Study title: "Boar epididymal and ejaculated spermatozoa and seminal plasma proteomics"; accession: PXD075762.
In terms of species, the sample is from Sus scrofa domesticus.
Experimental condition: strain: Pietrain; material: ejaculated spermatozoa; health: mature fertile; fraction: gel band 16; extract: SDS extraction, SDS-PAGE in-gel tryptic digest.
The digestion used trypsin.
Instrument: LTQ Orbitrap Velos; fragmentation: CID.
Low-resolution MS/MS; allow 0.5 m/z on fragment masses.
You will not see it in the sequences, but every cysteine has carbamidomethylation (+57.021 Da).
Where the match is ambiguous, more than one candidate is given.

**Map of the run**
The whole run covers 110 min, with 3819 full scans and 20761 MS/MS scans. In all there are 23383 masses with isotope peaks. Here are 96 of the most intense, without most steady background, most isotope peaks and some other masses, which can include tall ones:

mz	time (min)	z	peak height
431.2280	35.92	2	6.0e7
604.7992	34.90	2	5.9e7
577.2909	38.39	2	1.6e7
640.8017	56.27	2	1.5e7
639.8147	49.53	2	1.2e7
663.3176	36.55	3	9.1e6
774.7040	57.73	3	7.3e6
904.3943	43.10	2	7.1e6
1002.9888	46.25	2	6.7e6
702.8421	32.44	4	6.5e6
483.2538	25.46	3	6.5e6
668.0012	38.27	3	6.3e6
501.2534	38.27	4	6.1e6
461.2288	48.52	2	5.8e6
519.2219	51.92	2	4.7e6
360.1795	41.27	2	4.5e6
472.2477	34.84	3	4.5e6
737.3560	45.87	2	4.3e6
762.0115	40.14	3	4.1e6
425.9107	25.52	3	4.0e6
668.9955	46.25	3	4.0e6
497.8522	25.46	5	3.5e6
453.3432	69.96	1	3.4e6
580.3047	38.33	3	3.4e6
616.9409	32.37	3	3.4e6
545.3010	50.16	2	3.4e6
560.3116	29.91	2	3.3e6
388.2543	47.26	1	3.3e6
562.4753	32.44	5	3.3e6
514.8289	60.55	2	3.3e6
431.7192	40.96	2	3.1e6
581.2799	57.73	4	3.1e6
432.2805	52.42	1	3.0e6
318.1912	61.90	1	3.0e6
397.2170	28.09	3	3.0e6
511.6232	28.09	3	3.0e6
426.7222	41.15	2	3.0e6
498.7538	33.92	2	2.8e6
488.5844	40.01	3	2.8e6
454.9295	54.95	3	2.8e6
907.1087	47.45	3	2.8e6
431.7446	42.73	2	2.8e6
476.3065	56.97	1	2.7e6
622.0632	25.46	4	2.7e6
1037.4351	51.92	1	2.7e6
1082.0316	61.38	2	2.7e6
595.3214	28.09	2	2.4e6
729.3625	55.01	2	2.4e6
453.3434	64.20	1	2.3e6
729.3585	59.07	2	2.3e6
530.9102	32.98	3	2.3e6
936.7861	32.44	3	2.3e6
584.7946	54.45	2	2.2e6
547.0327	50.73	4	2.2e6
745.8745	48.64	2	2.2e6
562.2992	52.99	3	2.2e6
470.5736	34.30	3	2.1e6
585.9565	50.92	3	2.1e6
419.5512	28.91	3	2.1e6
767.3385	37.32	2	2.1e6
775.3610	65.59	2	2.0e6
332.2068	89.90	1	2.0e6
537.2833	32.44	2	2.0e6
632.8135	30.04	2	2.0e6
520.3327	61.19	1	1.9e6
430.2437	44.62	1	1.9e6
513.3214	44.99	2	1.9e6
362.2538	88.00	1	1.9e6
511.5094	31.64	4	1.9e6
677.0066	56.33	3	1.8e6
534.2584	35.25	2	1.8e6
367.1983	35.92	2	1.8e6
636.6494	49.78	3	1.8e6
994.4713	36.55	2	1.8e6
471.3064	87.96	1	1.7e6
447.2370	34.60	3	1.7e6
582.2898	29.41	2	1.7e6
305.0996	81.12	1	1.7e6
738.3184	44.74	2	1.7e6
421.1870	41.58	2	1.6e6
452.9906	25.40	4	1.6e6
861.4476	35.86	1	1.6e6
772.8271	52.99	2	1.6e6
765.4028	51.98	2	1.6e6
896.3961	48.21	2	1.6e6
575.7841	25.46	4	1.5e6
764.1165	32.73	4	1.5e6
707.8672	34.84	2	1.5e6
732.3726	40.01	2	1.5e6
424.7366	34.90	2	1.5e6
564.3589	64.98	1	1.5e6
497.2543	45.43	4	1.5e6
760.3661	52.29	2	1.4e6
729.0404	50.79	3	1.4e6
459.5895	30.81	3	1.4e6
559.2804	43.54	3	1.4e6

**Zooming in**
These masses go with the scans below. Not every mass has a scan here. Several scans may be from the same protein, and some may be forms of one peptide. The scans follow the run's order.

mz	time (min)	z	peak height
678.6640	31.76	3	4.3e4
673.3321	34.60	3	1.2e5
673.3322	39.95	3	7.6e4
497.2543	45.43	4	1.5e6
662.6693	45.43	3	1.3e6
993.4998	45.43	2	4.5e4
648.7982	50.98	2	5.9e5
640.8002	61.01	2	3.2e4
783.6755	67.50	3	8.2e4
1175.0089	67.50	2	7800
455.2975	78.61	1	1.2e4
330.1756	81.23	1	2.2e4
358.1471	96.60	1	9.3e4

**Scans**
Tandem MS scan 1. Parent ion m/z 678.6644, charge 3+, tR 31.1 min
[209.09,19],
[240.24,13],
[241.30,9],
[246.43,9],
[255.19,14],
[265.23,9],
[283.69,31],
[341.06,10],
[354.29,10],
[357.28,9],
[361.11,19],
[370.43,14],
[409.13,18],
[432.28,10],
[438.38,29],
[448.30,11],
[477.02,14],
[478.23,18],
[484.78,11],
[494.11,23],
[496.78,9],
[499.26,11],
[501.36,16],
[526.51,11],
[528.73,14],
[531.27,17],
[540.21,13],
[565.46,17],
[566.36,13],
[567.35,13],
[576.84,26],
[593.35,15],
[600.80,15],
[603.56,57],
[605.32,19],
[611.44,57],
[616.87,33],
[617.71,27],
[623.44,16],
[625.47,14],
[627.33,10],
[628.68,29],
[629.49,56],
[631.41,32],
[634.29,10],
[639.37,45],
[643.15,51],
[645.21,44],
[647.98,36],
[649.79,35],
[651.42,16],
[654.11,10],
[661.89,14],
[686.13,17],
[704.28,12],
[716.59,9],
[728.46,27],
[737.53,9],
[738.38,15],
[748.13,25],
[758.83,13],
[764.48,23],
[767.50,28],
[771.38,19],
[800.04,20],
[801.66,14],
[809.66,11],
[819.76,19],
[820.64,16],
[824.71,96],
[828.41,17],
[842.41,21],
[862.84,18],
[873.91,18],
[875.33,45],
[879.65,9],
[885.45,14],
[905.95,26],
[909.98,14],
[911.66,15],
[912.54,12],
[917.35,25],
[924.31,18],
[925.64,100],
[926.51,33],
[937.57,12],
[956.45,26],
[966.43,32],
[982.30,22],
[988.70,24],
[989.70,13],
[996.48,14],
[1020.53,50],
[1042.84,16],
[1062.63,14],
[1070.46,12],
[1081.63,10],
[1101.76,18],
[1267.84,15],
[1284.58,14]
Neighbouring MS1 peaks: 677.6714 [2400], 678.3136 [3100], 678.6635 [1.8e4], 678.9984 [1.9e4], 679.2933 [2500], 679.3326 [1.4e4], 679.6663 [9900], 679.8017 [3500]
Fragment annotation:
341.06 y3 +GHK
438.38 y4 +P
283.69 y5++ +K
842.41 y7 +EM(ox)
478.23 y8++ +I
528.73 y9++ +T
767.50 y12++ +CVW(diox)
824.71 y13++ +N
875.33 y14++ +T
925.64 y15++ +T
982.30 y16++ +L
501.36 b5
540.21 b9++
Call: ALTTNCVW(diox)TIEM(ox)KPGHK (85%) or anything else (15%)

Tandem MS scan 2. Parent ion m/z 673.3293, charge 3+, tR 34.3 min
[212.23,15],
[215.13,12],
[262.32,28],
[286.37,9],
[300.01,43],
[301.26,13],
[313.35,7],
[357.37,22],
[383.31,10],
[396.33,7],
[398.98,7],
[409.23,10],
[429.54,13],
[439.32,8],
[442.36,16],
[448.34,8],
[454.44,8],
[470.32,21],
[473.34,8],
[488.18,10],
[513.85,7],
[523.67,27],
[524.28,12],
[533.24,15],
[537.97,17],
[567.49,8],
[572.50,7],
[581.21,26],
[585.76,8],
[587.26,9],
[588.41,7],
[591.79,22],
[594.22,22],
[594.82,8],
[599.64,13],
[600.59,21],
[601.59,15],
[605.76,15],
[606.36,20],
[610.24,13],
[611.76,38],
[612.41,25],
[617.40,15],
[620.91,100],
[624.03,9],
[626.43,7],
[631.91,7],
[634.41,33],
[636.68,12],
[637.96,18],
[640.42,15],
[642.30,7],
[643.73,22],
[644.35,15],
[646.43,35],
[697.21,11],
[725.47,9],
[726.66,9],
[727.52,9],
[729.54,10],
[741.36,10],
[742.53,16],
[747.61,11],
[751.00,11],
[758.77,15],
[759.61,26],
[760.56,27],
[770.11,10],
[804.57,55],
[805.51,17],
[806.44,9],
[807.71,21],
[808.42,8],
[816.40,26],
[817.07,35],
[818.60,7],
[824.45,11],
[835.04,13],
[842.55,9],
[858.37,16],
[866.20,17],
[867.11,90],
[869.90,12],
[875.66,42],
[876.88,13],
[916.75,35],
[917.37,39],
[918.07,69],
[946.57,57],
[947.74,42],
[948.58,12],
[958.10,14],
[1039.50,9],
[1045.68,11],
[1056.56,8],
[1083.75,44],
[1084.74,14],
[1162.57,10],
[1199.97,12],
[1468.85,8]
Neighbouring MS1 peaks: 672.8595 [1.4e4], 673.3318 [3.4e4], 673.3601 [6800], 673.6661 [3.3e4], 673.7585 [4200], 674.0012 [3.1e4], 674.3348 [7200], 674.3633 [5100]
Fragment annotation:
454.44 y4
729.54 y6 +M(ox)K
858.37 y7 +E
759.61 y12++
816.40 y13++ +N
867.11 y14++ +T
917.37 y15++ +T
286.37 b3 +ALT
760.56 b7
946.57 b8 +W
524.28 b9++ +T
620.91 y10-H2O++
947.74 b8 iso1
Call: ALTTNCVWTIEM(ox)KP(ox)GHK (40%) or ALTTNCVWTIEMKP(ox)GH(ox)K (15%) or ALTTNCVWTIEM(ox)KPGH(ox)K (10%) or ALTTNCVW(ox)TIEMKP(ox)GHK (5%) or anything else (30%)

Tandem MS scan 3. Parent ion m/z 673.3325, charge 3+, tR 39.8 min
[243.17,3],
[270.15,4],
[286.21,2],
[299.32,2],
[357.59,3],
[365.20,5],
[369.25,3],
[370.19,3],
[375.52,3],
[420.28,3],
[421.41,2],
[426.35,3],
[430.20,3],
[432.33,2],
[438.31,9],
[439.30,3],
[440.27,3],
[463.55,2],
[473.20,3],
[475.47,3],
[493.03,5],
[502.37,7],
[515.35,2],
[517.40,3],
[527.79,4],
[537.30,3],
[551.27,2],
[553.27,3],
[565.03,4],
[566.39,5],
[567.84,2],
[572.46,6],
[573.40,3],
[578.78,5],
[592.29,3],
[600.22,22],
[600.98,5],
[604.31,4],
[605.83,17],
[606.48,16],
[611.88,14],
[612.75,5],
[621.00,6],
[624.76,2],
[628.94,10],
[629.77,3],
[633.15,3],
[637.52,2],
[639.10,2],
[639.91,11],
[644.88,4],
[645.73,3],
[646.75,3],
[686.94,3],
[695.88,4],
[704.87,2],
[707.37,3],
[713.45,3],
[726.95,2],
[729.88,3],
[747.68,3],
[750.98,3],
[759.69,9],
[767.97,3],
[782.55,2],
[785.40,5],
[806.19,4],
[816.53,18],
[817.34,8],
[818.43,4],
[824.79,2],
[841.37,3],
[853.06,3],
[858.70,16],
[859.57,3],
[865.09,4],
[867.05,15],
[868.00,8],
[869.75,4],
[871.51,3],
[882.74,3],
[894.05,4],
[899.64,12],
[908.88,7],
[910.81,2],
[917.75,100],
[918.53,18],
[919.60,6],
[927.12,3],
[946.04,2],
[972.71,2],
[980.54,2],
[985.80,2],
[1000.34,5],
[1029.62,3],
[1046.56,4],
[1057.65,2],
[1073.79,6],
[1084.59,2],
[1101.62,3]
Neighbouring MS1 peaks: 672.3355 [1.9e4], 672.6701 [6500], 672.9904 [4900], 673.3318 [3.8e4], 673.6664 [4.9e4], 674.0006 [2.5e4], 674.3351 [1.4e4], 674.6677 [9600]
Against scan 1, this peptide measures about 16.00 Da lighter. Shared peaks include scan 1's y4. Shifted by that mass, divided by the ion's charge: that scan's y12++ to 759.69, y13++ to 816.53, y14++ to 867.05, y15++ to 917.75.
Fragment annotation:
438.31 y4
566.39 y5 +K
759.69 y12++
816.53 y13++ +N
867.05 y14++ +T
917.75 y15++ +T
286.21 b3 +ALT
439.30 y4 iso1
Call: ALTTNCVWTIEM(diox)KPGHK (90%)

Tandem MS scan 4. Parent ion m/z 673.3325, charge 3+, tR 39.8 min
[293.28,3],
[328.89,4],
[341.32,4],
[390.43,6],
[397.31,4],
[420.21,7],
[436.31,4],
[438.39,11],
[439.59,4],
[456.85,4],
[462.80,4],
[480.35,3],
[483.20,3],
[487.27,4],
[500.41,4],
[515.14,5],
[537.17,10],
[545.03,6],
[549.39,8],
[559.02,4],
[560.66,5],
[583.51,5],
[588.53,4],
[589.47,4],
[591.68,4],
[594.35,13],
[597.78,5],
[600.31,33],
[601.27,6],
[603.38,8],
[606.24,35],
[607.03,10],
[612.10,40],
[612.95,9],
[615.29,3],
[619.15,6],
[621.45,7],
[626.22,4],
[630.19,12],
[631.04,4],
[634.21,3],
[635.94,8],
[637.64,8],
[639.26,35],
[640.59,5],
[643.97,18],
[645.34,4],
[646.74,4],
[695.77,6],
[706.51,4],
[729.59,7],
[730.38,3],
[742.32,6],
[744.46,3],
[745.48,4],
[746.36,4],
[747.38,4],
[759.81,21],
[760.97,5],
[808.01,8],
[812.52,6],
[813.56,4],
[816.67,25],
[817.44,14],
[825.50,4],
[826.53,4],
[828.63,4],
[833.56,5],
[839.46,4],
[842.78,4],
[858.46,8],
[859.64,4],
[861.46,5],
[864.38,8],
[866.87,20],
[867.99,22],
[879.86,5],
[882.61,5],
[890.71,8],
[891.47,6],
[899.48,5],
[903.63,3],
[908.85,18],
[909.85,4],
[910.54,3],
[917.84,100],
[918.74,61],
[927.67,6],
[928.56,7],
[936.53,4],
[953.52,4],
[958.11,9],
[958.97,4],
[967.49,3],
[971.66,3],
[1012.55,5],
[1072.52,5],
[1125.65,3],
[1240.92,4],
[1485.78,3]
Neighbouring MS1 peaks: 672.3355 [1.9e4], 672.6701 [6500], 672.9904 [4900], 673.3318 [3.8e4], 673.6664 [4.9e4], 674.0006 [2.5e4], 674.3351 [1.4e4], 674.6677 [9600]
Same precursor as scan 3 and at about the same time. Shared peaks include scan 3's y4, y12++, y13++, y14++ and y15++.
Fragment annotation:
341.32 y3 +GHK
438.39 y4 +P
1072.52 y9
537.17 y9++
630.19 y10++ +W
759.81 y12++ +CV
816.67 y13++ +N
866.87 y14++ +T
917.84 y15++ +T
612.10 y15+++
839.46 b14++
867.99 b15++ +G
936.53 b16++ +H
549.39 y5-NH3
606.24 y15-H2O+++
742.32 b7-H2O
908.85 y15-H2O++ or y15-NH3++
439.59 y4 iso1
Call: ALTTNCVWTIEM(diox)KPGHK (90%)

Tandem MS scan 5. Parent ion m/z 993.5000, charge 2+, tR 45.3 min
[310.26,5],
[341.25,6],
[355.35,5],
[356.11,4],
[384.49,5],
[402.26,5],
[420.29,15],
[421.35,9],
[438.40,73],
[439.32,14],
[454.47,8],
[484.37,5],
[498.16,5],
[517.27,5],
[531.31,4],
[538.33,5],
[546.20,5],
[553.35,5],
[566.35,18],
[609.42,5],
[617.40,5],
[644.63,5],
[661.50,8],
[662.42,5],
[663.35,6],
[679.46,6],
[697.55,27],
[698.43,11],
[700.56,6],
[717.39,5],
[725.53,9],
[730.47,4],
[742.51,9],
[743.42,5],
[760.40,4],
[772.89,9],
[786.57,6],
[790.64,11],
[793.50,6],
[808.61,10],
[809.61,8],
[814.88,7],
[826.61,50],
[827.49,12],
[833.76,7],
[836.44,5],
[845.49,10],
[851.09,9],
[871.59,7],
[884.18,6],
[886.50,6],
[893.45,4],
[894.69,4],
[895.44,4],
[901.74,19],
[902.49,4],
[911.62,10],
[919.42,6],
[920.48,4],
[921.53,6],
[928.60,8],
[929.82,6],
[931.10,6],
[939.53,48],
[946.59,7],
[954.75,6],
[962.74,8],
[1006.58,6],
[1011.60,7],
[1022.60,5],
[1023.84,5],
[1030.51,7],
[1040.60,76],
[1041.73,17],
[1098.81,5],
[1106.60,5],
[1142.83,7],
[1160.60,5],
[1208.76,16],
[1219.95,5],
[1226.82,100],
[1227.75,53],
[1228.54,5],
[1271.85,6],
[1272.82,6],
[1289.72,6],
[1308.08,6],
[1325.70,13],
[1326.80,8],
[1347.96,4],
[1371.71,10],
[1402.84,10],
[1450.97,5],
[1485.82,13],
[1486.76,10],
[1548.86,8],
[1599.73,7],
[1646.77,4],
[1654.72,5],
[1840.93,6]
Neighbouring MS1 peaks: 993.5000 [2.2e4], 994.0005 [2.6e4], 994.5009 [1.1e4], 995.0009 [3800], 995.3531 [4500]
Against scan 3, the neutral mass is about 31.99 Da lighter. Recurring here: scan 3's y4 and y5. Shifted by that mass, divided by the ion's charge: scan 3's y14++ to 851.09, y15++ to 901.74.
Fragment annotation:
341.25 y3 +GHK
438.40 y4 +P
566.35 y5 +K
697.55 y6 +M
826.61 y7 +E
939.53 y8 +I
1040.60 y9 +T
1226.82 y10 +W
1325.70 y11 +V
1485.82 y12 +C
1599.73 y13 +N
851.09 y14++ +T
901.74 y15++ +T
661.50 b6
760.40 b7 +V
946.59 b8 +W
1160.60 b10 +TI
1289.72 b11 +E
1548.86 b13 +MK
420.29 y4-H2O
679.46 y6-H2O
808.61 y7-H2O
921.53 y8-H2O
1022.60 y9-H2O
1208.76 y10-H2O
484.37 b5-NH3
742.51 b7-H2O
928.60 b8-H2O
1030.51 b9-NH3
1402.84 b12-H2O
911.62 b16-H2O++
439.32 y4 iso1
698.43 y6 iso1
827.49 y7 iso1
1041.73 y9 iso1
1227.75 y10 iso1
1326.80 y11 iso1
1486.76 y12 iso1
Call: ALTTNCVWTIEMKPGHK (99%)

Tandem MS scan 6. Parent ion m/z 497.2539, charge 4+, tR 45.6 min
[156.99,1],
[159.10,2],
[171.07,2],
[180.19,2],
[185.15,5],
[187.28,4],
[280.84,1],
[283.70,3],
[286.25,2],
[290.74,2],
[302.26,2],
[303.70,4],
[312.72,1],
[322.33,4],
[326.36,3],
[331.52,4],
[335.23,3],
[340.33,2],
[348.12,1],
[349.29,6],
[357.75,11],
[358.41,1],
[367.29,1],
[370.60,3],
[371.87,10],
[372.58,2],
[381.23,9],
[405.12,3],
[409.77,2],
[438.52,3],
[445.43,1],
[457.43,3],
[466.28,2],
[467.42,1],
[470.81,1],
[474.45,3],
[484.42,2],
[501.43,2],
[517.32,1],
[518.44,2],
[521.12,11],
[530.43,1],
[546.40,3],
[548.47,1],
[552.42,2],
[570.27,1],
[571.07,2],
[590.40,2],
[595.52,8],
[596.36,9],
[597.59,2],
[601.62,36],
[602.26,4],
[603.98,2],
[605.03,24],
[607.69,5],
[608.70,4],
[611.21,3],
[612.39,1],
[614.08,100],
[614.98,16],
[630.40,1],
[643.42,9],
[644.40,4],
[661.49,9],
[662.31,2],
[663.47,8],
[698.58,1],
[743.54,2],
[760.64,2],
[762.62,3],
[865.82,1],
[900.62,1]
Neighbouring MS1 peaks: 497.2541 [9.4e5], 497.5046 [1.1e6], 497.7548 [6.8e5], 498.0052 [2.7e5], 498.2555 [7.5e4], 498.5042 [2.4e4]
Against scan 4, this peptide measures about 31.99 Da lighter. Moved by the same mass, divided by the ion's charge: that scan's y9++ to 521.12, y10++ to 614.08, y15+++ to 601.62.
Fragment annotation:
283.70 y5++
349.29 y6++ +M
521.12 y9++ +TIE
614.08 y10++ +W
663.47 y11++ +V
601.62 y15+++
185.15 b2 +AL
661.49 b6
605.03 y10-H2O++
595.52 y15-H2O+++
643.42 b6-H2O
159.10 imm W
644.40 b6-H2O iso1
662.31 b6 iso1
Call: ALTTNCVWTIEMKPGHK (99%)

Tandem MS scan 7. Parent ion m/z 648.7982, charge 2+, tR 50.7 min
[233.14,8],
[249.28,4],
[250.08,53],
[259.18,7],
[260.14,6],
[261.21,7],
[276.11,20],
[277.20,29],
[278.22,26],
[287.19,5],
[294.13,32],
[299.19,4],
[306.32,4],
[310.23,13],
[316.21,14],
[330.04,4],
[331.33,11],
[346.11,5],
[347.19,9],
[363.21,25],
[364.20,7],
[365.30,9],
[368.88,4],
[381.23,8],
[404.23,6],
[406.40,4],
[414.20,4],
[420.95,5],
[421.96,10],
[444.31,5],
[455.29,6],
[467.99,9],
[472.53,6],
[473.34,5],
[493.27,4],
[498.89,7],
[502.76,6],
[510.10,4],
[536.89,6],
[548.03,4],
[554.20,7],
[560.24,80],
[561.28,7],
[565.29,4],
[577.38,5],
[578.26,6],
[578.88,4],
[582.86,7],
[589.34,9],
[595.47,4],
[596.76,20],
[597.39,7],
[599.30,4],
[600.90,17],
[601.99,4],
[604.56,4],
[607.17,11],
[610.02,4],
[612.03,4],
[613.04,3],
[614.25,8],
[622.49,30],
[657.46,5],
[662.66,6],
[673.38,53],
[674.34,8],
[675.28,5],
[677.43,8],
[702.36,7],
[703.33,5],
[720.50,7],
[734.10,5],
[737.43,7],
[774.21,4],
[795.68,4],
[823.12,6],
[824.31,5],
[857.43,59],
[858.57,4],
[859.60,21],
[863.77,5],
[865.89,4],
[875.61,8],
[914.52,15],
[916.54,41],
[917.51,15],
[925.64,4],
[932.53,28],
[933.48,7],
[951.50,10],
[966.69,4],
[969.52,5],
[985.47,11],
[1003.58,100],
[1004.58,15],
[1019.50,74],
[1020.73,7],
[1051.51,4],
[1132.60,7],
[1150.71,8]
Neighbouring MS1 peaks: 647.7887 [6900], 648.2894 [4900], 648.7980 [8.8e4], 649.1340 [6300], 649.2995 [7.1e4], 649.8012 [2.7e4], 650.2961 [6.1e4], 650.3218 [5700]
Fragment annotation:
310.23 y2 +YK
560.24 y4 +SY
673.38 y5 +I
875.61 y6 +W(ox)
932.53 y7 +G
1019.50 y8 +S
365.30 b3 +NYS
737.43 b6 +GW(ox)I
455.29 y3-H2O
914.52 y7-H2O
261.21 b2-NH3
347.19 b3-H2O
404.23 b4-H2O
607.17 b5-NH3
969.52 b8-H2O
1132.60 b9-H2O
250.08 a2
561.28 y4 iso1
674.34 y5 iso1
933.48 y7 iso1
Call: NYSGW(ox)ISYYK (55%) or anything else (45%)

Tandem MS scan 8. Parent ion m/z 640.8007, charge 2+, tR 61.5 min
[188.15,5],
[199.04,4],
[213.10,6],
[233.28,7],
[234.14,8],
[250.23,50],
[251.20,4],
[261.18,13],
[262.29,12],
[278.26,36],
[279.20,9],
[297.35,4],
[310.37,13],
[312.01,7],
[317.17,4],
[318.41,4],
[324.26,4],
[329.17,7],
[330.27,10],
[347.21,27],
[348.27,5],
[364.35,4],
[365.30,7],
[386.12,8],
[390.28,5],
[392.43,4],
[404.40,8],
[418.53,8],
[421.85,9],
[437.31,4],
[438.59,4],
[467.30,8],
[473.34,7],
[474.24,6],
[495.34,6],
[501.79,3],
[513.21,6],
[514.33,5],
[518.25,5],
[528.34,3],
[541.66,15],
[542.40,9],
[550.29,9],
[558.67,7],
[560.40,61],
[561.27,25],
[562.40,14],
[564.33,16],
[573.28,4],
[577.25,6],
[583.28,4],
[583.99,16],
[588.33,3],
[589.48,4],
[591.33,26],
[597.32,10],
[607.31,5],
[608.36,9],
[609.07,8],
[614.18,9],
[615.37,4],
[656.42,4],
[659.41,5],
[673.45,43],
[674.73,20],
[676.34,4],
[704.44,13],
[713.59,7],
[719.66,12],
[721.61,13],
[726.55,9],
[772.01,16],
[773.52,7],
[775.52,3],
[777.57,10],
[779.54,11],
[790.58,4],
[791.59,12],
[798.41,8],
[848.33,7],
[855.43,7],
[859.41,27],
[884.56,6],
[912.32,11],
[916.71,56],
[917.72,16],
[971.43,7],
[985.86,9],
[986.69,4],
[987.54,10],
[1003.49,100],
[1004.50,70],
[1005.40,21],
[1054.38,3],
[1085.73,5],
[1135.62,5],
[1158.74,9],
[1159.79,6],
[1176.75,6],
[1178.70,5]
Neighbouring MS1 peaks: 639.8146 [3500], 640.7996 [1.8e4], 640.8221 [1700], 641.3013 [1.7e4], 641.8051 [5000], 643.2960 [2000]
Fragment annotation:
310.37 y2 +YK
473.34 y3 +Y
560.40 y4 +S
673.45 y5 +I
859.41 y6 +W
916.71 y7 +G
1003.49 y8 +S
583.99 y9++ +Y
278.26 b2 +NY
365.30 b3 +S
608.36 b5 +GW
721.61 b6 +I
971.43 b8 +SY
542.40 y4-H2O
656.42 y5-NH3
261.18 b2-NH3
347.21 b3-H2O
404.40 b4-H2O
591.33 b5-NH3
704.44 b6-NH3
790.58 b7-H2O
791.59 b7-NH3
250.23 a2
561.27 y4 iso1
917.72 y7 iso1
1004.50 y8 iso1
Call: NYSGWISYYK (99%)

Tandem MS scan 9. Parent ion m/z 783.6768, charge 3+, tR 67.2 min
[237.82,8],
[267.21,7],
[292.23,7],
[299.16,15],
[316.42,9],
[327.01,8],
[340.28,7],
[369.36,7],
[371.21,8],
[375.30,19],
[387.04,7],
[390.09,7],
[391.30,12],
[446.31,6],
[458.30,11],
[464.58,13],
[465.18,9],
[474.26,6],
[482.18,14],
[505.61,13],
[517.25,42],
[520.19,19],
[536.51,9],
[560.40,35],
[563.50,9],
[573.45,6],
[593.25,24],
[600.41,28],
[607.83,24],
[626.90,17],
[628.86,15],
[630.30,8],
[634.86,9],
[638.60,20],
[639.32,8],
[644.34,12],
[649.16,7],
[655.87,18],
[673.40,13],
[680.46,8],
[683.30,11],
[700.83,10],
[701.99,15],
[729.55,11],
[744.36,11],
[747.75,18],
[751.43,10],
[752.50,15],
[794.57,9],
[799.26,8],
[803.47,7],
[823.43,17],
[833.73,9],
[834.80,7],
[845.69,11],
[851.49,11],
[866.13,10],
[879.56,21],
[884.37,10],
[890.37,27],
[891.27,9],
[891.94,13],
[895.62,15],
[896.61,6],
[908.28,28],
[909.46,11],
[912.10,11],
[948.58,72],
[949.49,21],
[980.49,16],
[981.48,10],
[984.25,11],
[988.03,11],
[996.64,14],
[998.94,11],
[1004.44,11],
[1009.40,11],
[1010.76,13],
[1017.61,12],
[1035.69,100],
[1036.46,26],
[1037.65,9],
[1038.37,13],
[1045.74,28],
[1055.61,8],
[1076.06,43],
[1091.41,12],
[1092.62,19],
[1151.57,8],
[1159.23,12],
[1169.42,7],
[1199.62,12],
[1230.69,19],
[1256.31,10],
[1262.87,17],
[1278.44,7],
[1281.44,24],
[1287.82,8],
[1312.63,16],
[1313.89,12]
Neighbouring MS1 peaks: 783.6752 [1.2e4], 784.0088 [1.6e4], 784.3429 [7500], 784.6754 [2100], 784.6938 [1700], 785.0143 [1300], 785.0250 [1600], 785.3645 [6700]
Fragment annotation:
560.40 y4
673.40 y5 +I
446.31 y6++ +W(diox)
948.58 y7 +G
1035.69 y8 +S
1312.63 y10 +NY
879.56 y14++
908.28 y15++ +G
988.03 y16++ +C
1045.74 y17++ +D
375.30 b4
1151.57 b11
895.62 b16++
292.23 y2-H2O
1017.61 y8-H2O
517.25 b5-H2O
949.49 y7 iso1
Call: GSDDCGGFLKNYSGW(diox)ISYYK (90%)

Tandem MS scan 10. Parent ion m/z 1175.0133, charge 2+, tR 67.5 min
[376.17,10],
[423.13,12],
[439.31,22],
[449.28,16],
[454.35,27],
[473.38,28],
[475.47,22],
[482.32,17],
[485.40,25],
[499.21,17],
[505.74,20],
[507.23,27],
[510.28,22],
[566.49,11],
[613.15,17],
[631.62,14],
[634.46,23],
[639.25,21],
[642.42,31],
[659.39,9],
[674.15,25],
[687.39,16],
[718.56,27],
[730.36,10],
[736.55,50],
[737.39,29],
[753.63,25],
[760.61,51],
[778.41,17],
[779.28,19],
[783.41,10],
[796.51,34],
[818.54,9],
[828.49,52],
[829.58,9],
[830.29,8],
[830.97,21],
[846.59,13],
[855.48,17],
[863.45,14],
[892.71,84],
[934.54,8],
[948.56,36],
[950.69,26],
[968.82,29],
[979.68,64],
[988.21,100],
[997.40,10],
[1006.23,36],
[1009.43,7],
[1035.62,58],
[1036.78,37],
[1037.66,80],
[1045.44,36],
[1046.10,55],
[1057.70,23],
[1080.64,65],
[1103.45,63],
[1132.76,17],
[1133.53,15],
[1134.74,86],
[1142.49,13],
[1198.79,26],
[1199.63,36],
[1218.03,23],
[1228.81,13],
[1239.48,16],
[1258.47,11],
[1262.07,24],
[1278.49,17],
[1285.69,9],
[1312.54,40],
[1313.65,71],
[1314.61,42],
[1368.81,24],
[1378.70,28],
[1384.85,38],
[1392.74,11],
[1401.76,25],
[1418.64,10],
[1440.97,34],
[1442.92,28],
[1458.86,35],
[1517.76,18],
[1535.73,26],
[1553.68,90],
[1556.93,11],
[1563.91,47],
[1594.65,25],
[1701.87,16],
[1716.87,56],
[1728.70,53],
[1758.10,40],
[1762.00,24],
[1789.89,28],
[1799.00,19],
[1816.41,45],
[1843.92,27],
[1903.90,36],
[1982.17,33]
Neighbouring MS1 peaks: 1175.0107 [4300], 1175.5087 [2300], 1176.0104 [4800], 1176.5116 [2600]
The same neutral mass as scan 9, in a different charge state and at about the same time. Recurring here: scan 9's y7, y8, y10, y16++ and y17++.
Fragment annotation:
473.38 y3 +YYK
948.56 y7
1035.62 y8 +S
1198.79 y9 +Y
1312.54 y10 +N
1440.97 y11 +K
1553.68 y12 +L
1758.10 y14 +GF
988.21 y16++ +CG
1045.44 y17++ +D
1103.45 y18++ +D
796.51 b8
1037.66 b10 +LK
1401.76 b13 +NYS
1458.86 b14 +G
1789.89 b16 +W(diox)I
778.41 b8-H2O
507.23 a5
1009.43 a10
1036.78 y8 iso1
Call: GSDDCGGFLKNYSGW(diox)ISYYK (85%) or anything else (15%)

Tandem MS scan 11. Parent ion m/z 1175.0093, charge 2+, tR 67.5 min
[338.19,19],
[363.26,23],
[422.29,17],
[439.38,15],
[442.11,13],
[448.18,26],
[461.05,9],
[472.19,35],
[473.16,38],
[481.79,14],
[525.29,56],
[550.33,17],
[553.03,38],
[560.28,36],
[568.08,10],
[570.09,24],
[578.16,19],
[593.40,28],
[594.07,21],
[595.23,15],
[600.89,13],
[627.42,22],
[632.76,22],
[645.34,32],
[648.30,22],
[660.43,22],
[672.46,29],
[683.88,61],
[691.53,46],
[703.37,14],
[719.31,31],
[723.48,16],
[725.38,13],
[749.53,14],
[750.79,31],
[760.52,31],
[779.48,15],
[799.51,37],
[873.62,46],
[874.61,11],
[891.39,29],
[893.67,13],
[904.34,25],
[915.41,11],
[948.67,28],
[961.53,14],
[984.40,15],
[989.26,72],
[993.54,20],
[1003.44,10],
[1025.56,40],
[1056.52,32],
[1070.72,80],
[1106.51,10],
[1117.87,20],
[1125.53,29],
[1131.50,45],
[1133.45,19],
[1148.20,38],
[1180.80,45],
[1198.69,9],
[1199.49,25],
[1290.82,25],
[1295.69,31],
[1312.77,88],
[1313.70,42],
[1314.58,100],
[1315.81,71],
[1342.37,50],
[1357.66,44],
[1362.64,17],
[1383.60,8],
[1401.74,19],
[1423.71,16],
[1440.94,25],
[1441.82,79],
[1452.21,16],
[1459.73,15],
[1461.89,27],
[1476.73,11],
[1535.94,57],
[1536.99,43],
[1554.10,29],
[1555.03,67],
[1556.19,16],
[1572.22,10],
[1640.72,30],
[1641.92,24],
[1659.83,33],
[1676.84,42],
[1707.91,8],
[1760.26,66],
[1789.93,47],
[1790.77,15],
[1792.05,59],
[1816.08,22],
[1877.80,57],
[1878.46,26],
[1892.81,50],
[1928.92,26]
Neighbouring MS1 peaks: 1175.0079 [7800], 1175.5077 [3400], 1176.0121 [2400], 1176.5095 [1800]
Same neutral mass as scan 9, at another charge and at about the same time. Shared peaks include scan 9's y4, y7 and y10.
Fragment annotation:
473.16 y3 +YYK
560.28 y4 +S
948.67 y7 +GW(diox)I
1198.69 y9 +YS
1312.77 y10 +N
1440.94 y11 +K
1554.10 y12 +L
1314.58 b12
1401.74 b13 +S
1676.84 b15 +GW(diox)
1789.93 b16 +I
1423.71 y11-NH3
1383.60 b13-H2O
891.39 b9-H2O or y6
1313.70 y10 iso1
1790.77 b16 iso1
Call: GSDDCGGFLKNYSGW(diox)ISYYK (85%) or anything else (15%)

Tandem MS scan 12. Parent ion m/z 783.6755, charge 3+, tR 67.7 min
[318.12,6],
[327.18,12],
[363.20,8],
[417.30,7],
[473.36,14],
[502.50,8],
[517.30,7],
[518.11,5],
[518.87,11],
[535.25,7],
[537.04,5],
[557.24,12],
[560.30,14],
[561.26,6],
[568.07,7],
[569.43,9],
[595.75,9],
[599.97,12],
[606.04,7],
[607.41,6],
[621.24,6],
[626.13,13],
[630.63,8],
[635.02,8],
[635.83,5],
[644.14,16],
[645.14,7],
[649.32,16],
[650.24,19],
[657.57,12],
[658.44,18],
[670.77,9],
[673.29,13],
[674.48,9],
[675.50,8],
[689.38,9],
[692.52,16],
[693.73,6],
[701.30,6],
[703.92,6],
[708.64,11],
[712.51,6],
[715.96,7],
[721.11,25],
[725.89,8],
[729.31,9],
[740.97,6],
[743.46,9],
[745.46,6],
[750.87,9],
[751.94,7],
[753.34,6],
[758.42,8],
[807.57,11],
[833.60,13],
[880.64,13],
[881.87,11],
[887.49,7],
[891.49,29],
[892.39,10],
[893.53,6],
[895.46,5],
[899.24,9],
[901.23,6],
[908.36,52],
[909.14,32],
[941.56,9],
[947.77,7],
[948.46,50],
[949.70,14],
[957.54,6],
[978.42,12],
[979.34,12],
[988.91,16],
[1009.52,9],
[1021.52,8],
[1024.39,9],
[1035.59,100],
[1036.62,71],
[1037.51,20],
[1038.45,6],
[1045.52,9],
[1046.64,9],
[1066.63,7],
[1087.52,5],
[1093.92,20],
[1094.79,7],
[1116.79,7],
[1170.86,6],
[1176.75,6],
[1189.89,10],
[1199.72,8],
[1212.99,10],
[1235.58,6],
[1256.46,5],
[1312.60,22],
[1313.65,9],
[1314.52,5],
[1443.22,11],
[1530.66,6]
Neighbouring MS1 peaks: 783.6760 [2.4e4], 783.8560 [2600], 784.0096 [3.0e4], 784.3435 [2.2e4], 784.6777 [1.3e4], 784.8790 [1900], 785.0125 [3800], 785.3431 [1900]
Same neutral mass as scan 11, at another charge and at about the same time. The peaks in common include that scan's y3, y4, y7 and y10.
Fragment annotation:
473.36 y3 +YYK
560.30 y4 +S
673.29 y5 +I
891.49 y6 +W(diox)
948.46 y7 +G
1035.59 y8 +S
1312.60 y10 +NY
908.36 y15++
1045.52 y17++ +DC
535.25 b5
701.30 b13++
895.46 b16++ +GW(diox)I
692.52 b13-H2O++
621.24 a7
599.97 y9++ or y15-H2O+++
721.11 y11++ or b14-H2O++
561.26 y4 iso1
892.39 y6 iso1
1036.62 y8 iso1
1313.65 y10 iso1
Call: GSDDCGGFLKNYSGW(diox)ISYYK (90%)

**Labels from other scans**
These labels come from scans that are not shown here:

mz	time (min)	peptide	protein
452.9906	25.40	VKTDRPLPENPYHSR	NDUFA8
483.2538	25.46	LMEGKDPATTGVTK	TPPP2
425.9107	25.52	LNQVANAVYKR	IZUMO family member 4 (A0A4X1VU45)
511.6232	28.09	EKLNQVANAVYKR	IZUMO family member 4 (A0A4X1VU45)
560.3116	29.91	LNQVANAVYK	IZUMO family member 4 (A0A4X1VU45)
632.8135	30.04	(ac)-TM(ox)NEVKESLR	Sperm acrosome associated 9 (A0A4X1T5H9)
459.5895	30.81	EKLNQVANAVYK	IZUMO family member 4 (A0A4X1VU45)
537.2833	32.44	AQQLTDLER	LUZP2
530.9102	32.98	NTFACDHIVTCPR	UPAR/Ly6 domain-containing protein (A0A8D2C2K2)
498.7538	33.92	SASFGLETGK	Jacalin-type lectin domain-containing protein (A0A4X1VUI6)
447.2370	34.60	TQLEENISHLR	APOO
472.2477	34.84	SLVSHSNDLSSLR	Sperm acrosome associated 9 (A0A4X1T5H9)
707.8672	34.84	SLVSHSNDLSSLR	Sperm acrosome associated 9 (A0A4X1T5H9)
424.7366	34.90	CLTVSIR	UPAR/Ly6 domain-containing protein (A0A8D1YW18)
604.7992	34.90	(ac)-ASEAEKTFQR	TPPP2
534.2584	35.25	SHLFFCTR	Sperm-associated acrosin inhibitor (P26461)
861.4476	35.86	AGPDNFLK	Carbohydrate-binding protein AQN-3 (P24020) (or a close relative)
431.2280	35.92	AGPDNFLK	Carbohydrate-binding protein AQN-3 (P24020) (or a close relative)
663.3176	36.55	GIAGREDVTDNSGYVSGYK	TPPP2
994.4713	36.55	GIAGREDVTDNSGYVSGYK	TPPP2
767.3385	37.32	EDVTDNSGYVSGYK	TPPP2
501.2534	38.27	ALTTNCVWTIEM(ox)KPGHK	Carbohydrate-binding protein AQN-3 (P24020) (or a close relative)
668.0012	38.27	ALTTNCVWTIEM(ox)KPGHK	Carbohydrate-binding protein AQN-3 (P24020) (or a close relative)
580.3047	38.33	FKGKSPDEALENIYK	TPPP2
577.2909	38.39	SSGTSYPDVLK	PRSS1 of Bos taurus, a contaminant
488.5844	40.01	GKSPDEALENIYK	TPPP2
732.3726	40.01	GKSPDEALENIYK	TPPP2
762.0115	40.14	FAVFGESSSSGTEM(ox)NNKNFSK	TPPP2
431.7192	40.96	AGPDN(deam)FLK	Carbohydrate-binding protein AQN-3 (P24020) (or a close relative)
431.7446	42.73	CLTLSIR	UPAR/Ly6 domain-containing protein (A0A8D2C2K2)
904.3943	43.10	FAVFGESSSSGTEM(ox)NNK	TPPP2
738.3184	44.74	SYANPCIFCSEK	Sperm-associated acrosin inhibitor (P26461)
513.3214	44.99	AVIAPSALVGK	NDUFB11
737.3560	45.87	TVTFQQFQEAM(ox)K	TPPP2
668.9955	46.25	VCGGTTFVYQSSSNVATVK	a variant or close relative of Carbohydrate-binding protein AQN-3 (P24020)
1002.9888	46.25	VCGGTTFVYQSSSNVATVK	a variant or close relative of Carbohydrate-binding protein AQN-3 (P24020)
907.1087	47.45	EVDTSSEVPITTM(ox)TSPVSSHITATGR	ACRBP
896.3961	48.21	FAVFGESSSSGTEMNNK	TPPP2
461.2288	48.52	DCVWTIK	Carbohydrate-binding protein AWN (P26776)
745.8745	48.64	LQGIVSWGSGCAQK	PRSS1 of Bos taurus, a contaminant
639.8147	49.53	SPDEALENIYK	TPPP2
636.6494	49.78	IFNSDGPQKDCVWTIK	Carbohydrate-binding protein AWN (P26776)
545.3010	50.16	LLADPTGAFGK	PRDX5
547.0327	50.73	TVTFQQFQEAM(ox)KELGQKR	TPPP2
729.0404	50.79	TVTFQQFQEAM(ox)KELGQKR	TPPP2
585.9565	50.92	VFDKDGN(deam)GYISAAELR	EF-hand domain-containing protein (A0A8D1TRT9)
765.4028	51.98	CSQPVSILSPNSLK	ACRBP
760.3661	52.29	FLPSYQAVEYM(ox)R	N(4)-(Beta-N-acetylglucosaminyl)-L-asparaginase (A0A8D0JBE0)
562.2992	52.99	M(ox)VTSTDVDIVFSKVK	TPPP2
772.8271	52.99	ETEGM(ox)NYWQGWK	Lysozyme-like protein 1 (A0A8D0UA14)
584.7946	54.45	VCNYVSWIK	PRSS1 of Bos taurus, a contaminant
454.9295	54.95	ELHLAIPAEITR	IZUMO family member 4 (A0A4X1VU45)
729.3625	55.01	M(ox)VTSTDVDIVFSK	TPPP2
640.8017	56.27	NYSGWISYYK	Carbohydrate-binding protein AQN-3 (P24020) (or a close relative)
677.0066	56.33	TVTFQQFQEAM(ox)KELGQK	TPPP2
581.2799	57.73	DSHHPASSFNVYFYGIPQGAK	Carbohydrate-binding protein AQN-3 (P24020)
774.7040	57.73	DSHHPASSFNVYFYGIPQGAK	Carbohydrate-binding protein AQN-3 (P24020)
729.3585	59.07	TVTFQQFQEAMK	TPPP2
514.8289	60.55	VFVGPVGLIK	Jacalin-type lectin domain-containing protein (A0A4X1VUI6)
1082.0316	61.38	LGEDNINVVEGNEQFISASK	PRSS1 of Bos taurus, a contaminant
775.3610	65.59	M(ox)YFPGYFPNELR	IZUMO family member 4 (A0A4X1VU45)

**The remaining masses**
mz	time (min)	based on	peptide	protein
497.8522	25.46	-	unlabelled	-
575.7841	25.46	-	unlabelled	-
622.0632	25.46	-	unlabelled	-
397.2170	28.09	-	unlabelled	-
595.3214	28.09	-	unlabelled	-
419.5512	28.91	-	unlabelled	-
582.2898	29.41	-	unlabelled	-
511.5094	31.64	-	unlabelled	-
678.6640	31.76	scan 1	ALTTNCVW(diox)TIEM(ox)KPGHK	Carbohydrate-binding protein AQN-3 (P24020) (or a close relative)
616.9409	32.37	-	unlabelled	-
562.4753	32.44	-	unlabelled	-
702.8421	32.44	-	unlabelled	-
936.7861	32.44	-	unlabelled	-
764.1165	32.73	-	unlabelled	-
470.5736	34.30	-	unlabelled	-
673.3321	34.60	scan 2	ALTTNCVWTIEM(ox)KP(ox)GHK (only a guess)	Carbohydrate-binding protein AQN-3 (P24020) (or a close relative), if the peptide is right
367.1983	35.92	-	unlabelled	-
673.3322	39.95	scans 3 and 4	ALTTNCVWTIEM(diox)KPGHK	Carbohydrate-binding protein AQN-3 (P24020) (or a close relative)
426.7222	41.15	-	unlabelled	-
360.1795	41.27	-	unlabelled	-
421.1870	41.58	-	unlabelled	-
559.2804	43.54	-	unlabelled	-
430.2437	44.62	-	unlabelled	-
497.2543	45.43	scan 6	ALTTNCVWTIEMKPGHK	Carbohydrate-binding protein AQN-3 (P24020) (or a close relative)
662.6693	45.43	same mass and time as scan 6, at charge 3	ALTTNCVWTIEMKPGHK	Carbohydrate-binding protein AQN-3 (P24020) (or a close relative)
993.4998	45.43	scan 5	ALTTNCVWTIEMKPGHK	Carbohydrate-binding protein AQN-3 (P24020) (or a close relative)
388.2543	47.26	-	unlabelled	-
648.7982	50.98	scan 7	NYSGW(ox)ISYYK (uncertain)	Carbohydrate-binding protein AQN-3 (P24020) (or a close relative), if the peptide is right
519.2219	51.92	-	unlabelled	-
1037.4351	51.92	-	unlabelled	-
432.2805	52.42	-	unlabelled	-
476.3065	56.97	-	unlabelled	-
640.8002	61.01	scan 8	NYSGWISYYK	Carbohydrate-binding protein AQN-3 (P24020) (or a close relative)
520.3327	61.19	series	likely an ethoxylated polymer, one of a series with steps of C2H4O	-
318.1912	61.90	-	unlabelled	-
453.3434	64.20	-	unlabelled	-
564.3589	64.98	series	likely an ethoxylated polymer, one of a series with steps of C2H4O	-
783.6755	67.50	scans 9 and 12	GSDDCGGFLKNYSGW(diox)ISYYK	Carbohydrate-binding protein AQN-3 (P24020) (or a close relative)
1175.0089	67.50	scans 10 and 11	GSDDCGGFLKNYSGW(diox)ISYYK	Carbohydrate-binding protein AQN-3 (P24020) (or a close relative)
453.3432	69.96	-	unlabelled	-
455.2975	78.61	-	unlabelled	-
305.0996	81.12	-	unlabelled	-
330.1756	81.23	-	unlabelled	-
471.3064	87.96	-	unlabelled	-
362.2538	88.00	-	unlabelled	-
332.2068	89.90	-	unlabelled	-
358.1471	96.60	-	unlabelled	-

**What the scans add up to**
- Scans 1, 3, 4, 5, 6, 8, 9, 10, 11 and 12: 3 peptides of Carbohydrate-binding protein AQN-3 (P24020). These scans cover residues 5-41 of its 116 residues. Each could also come from a close relative. Scans 2 and 7 may belong here too.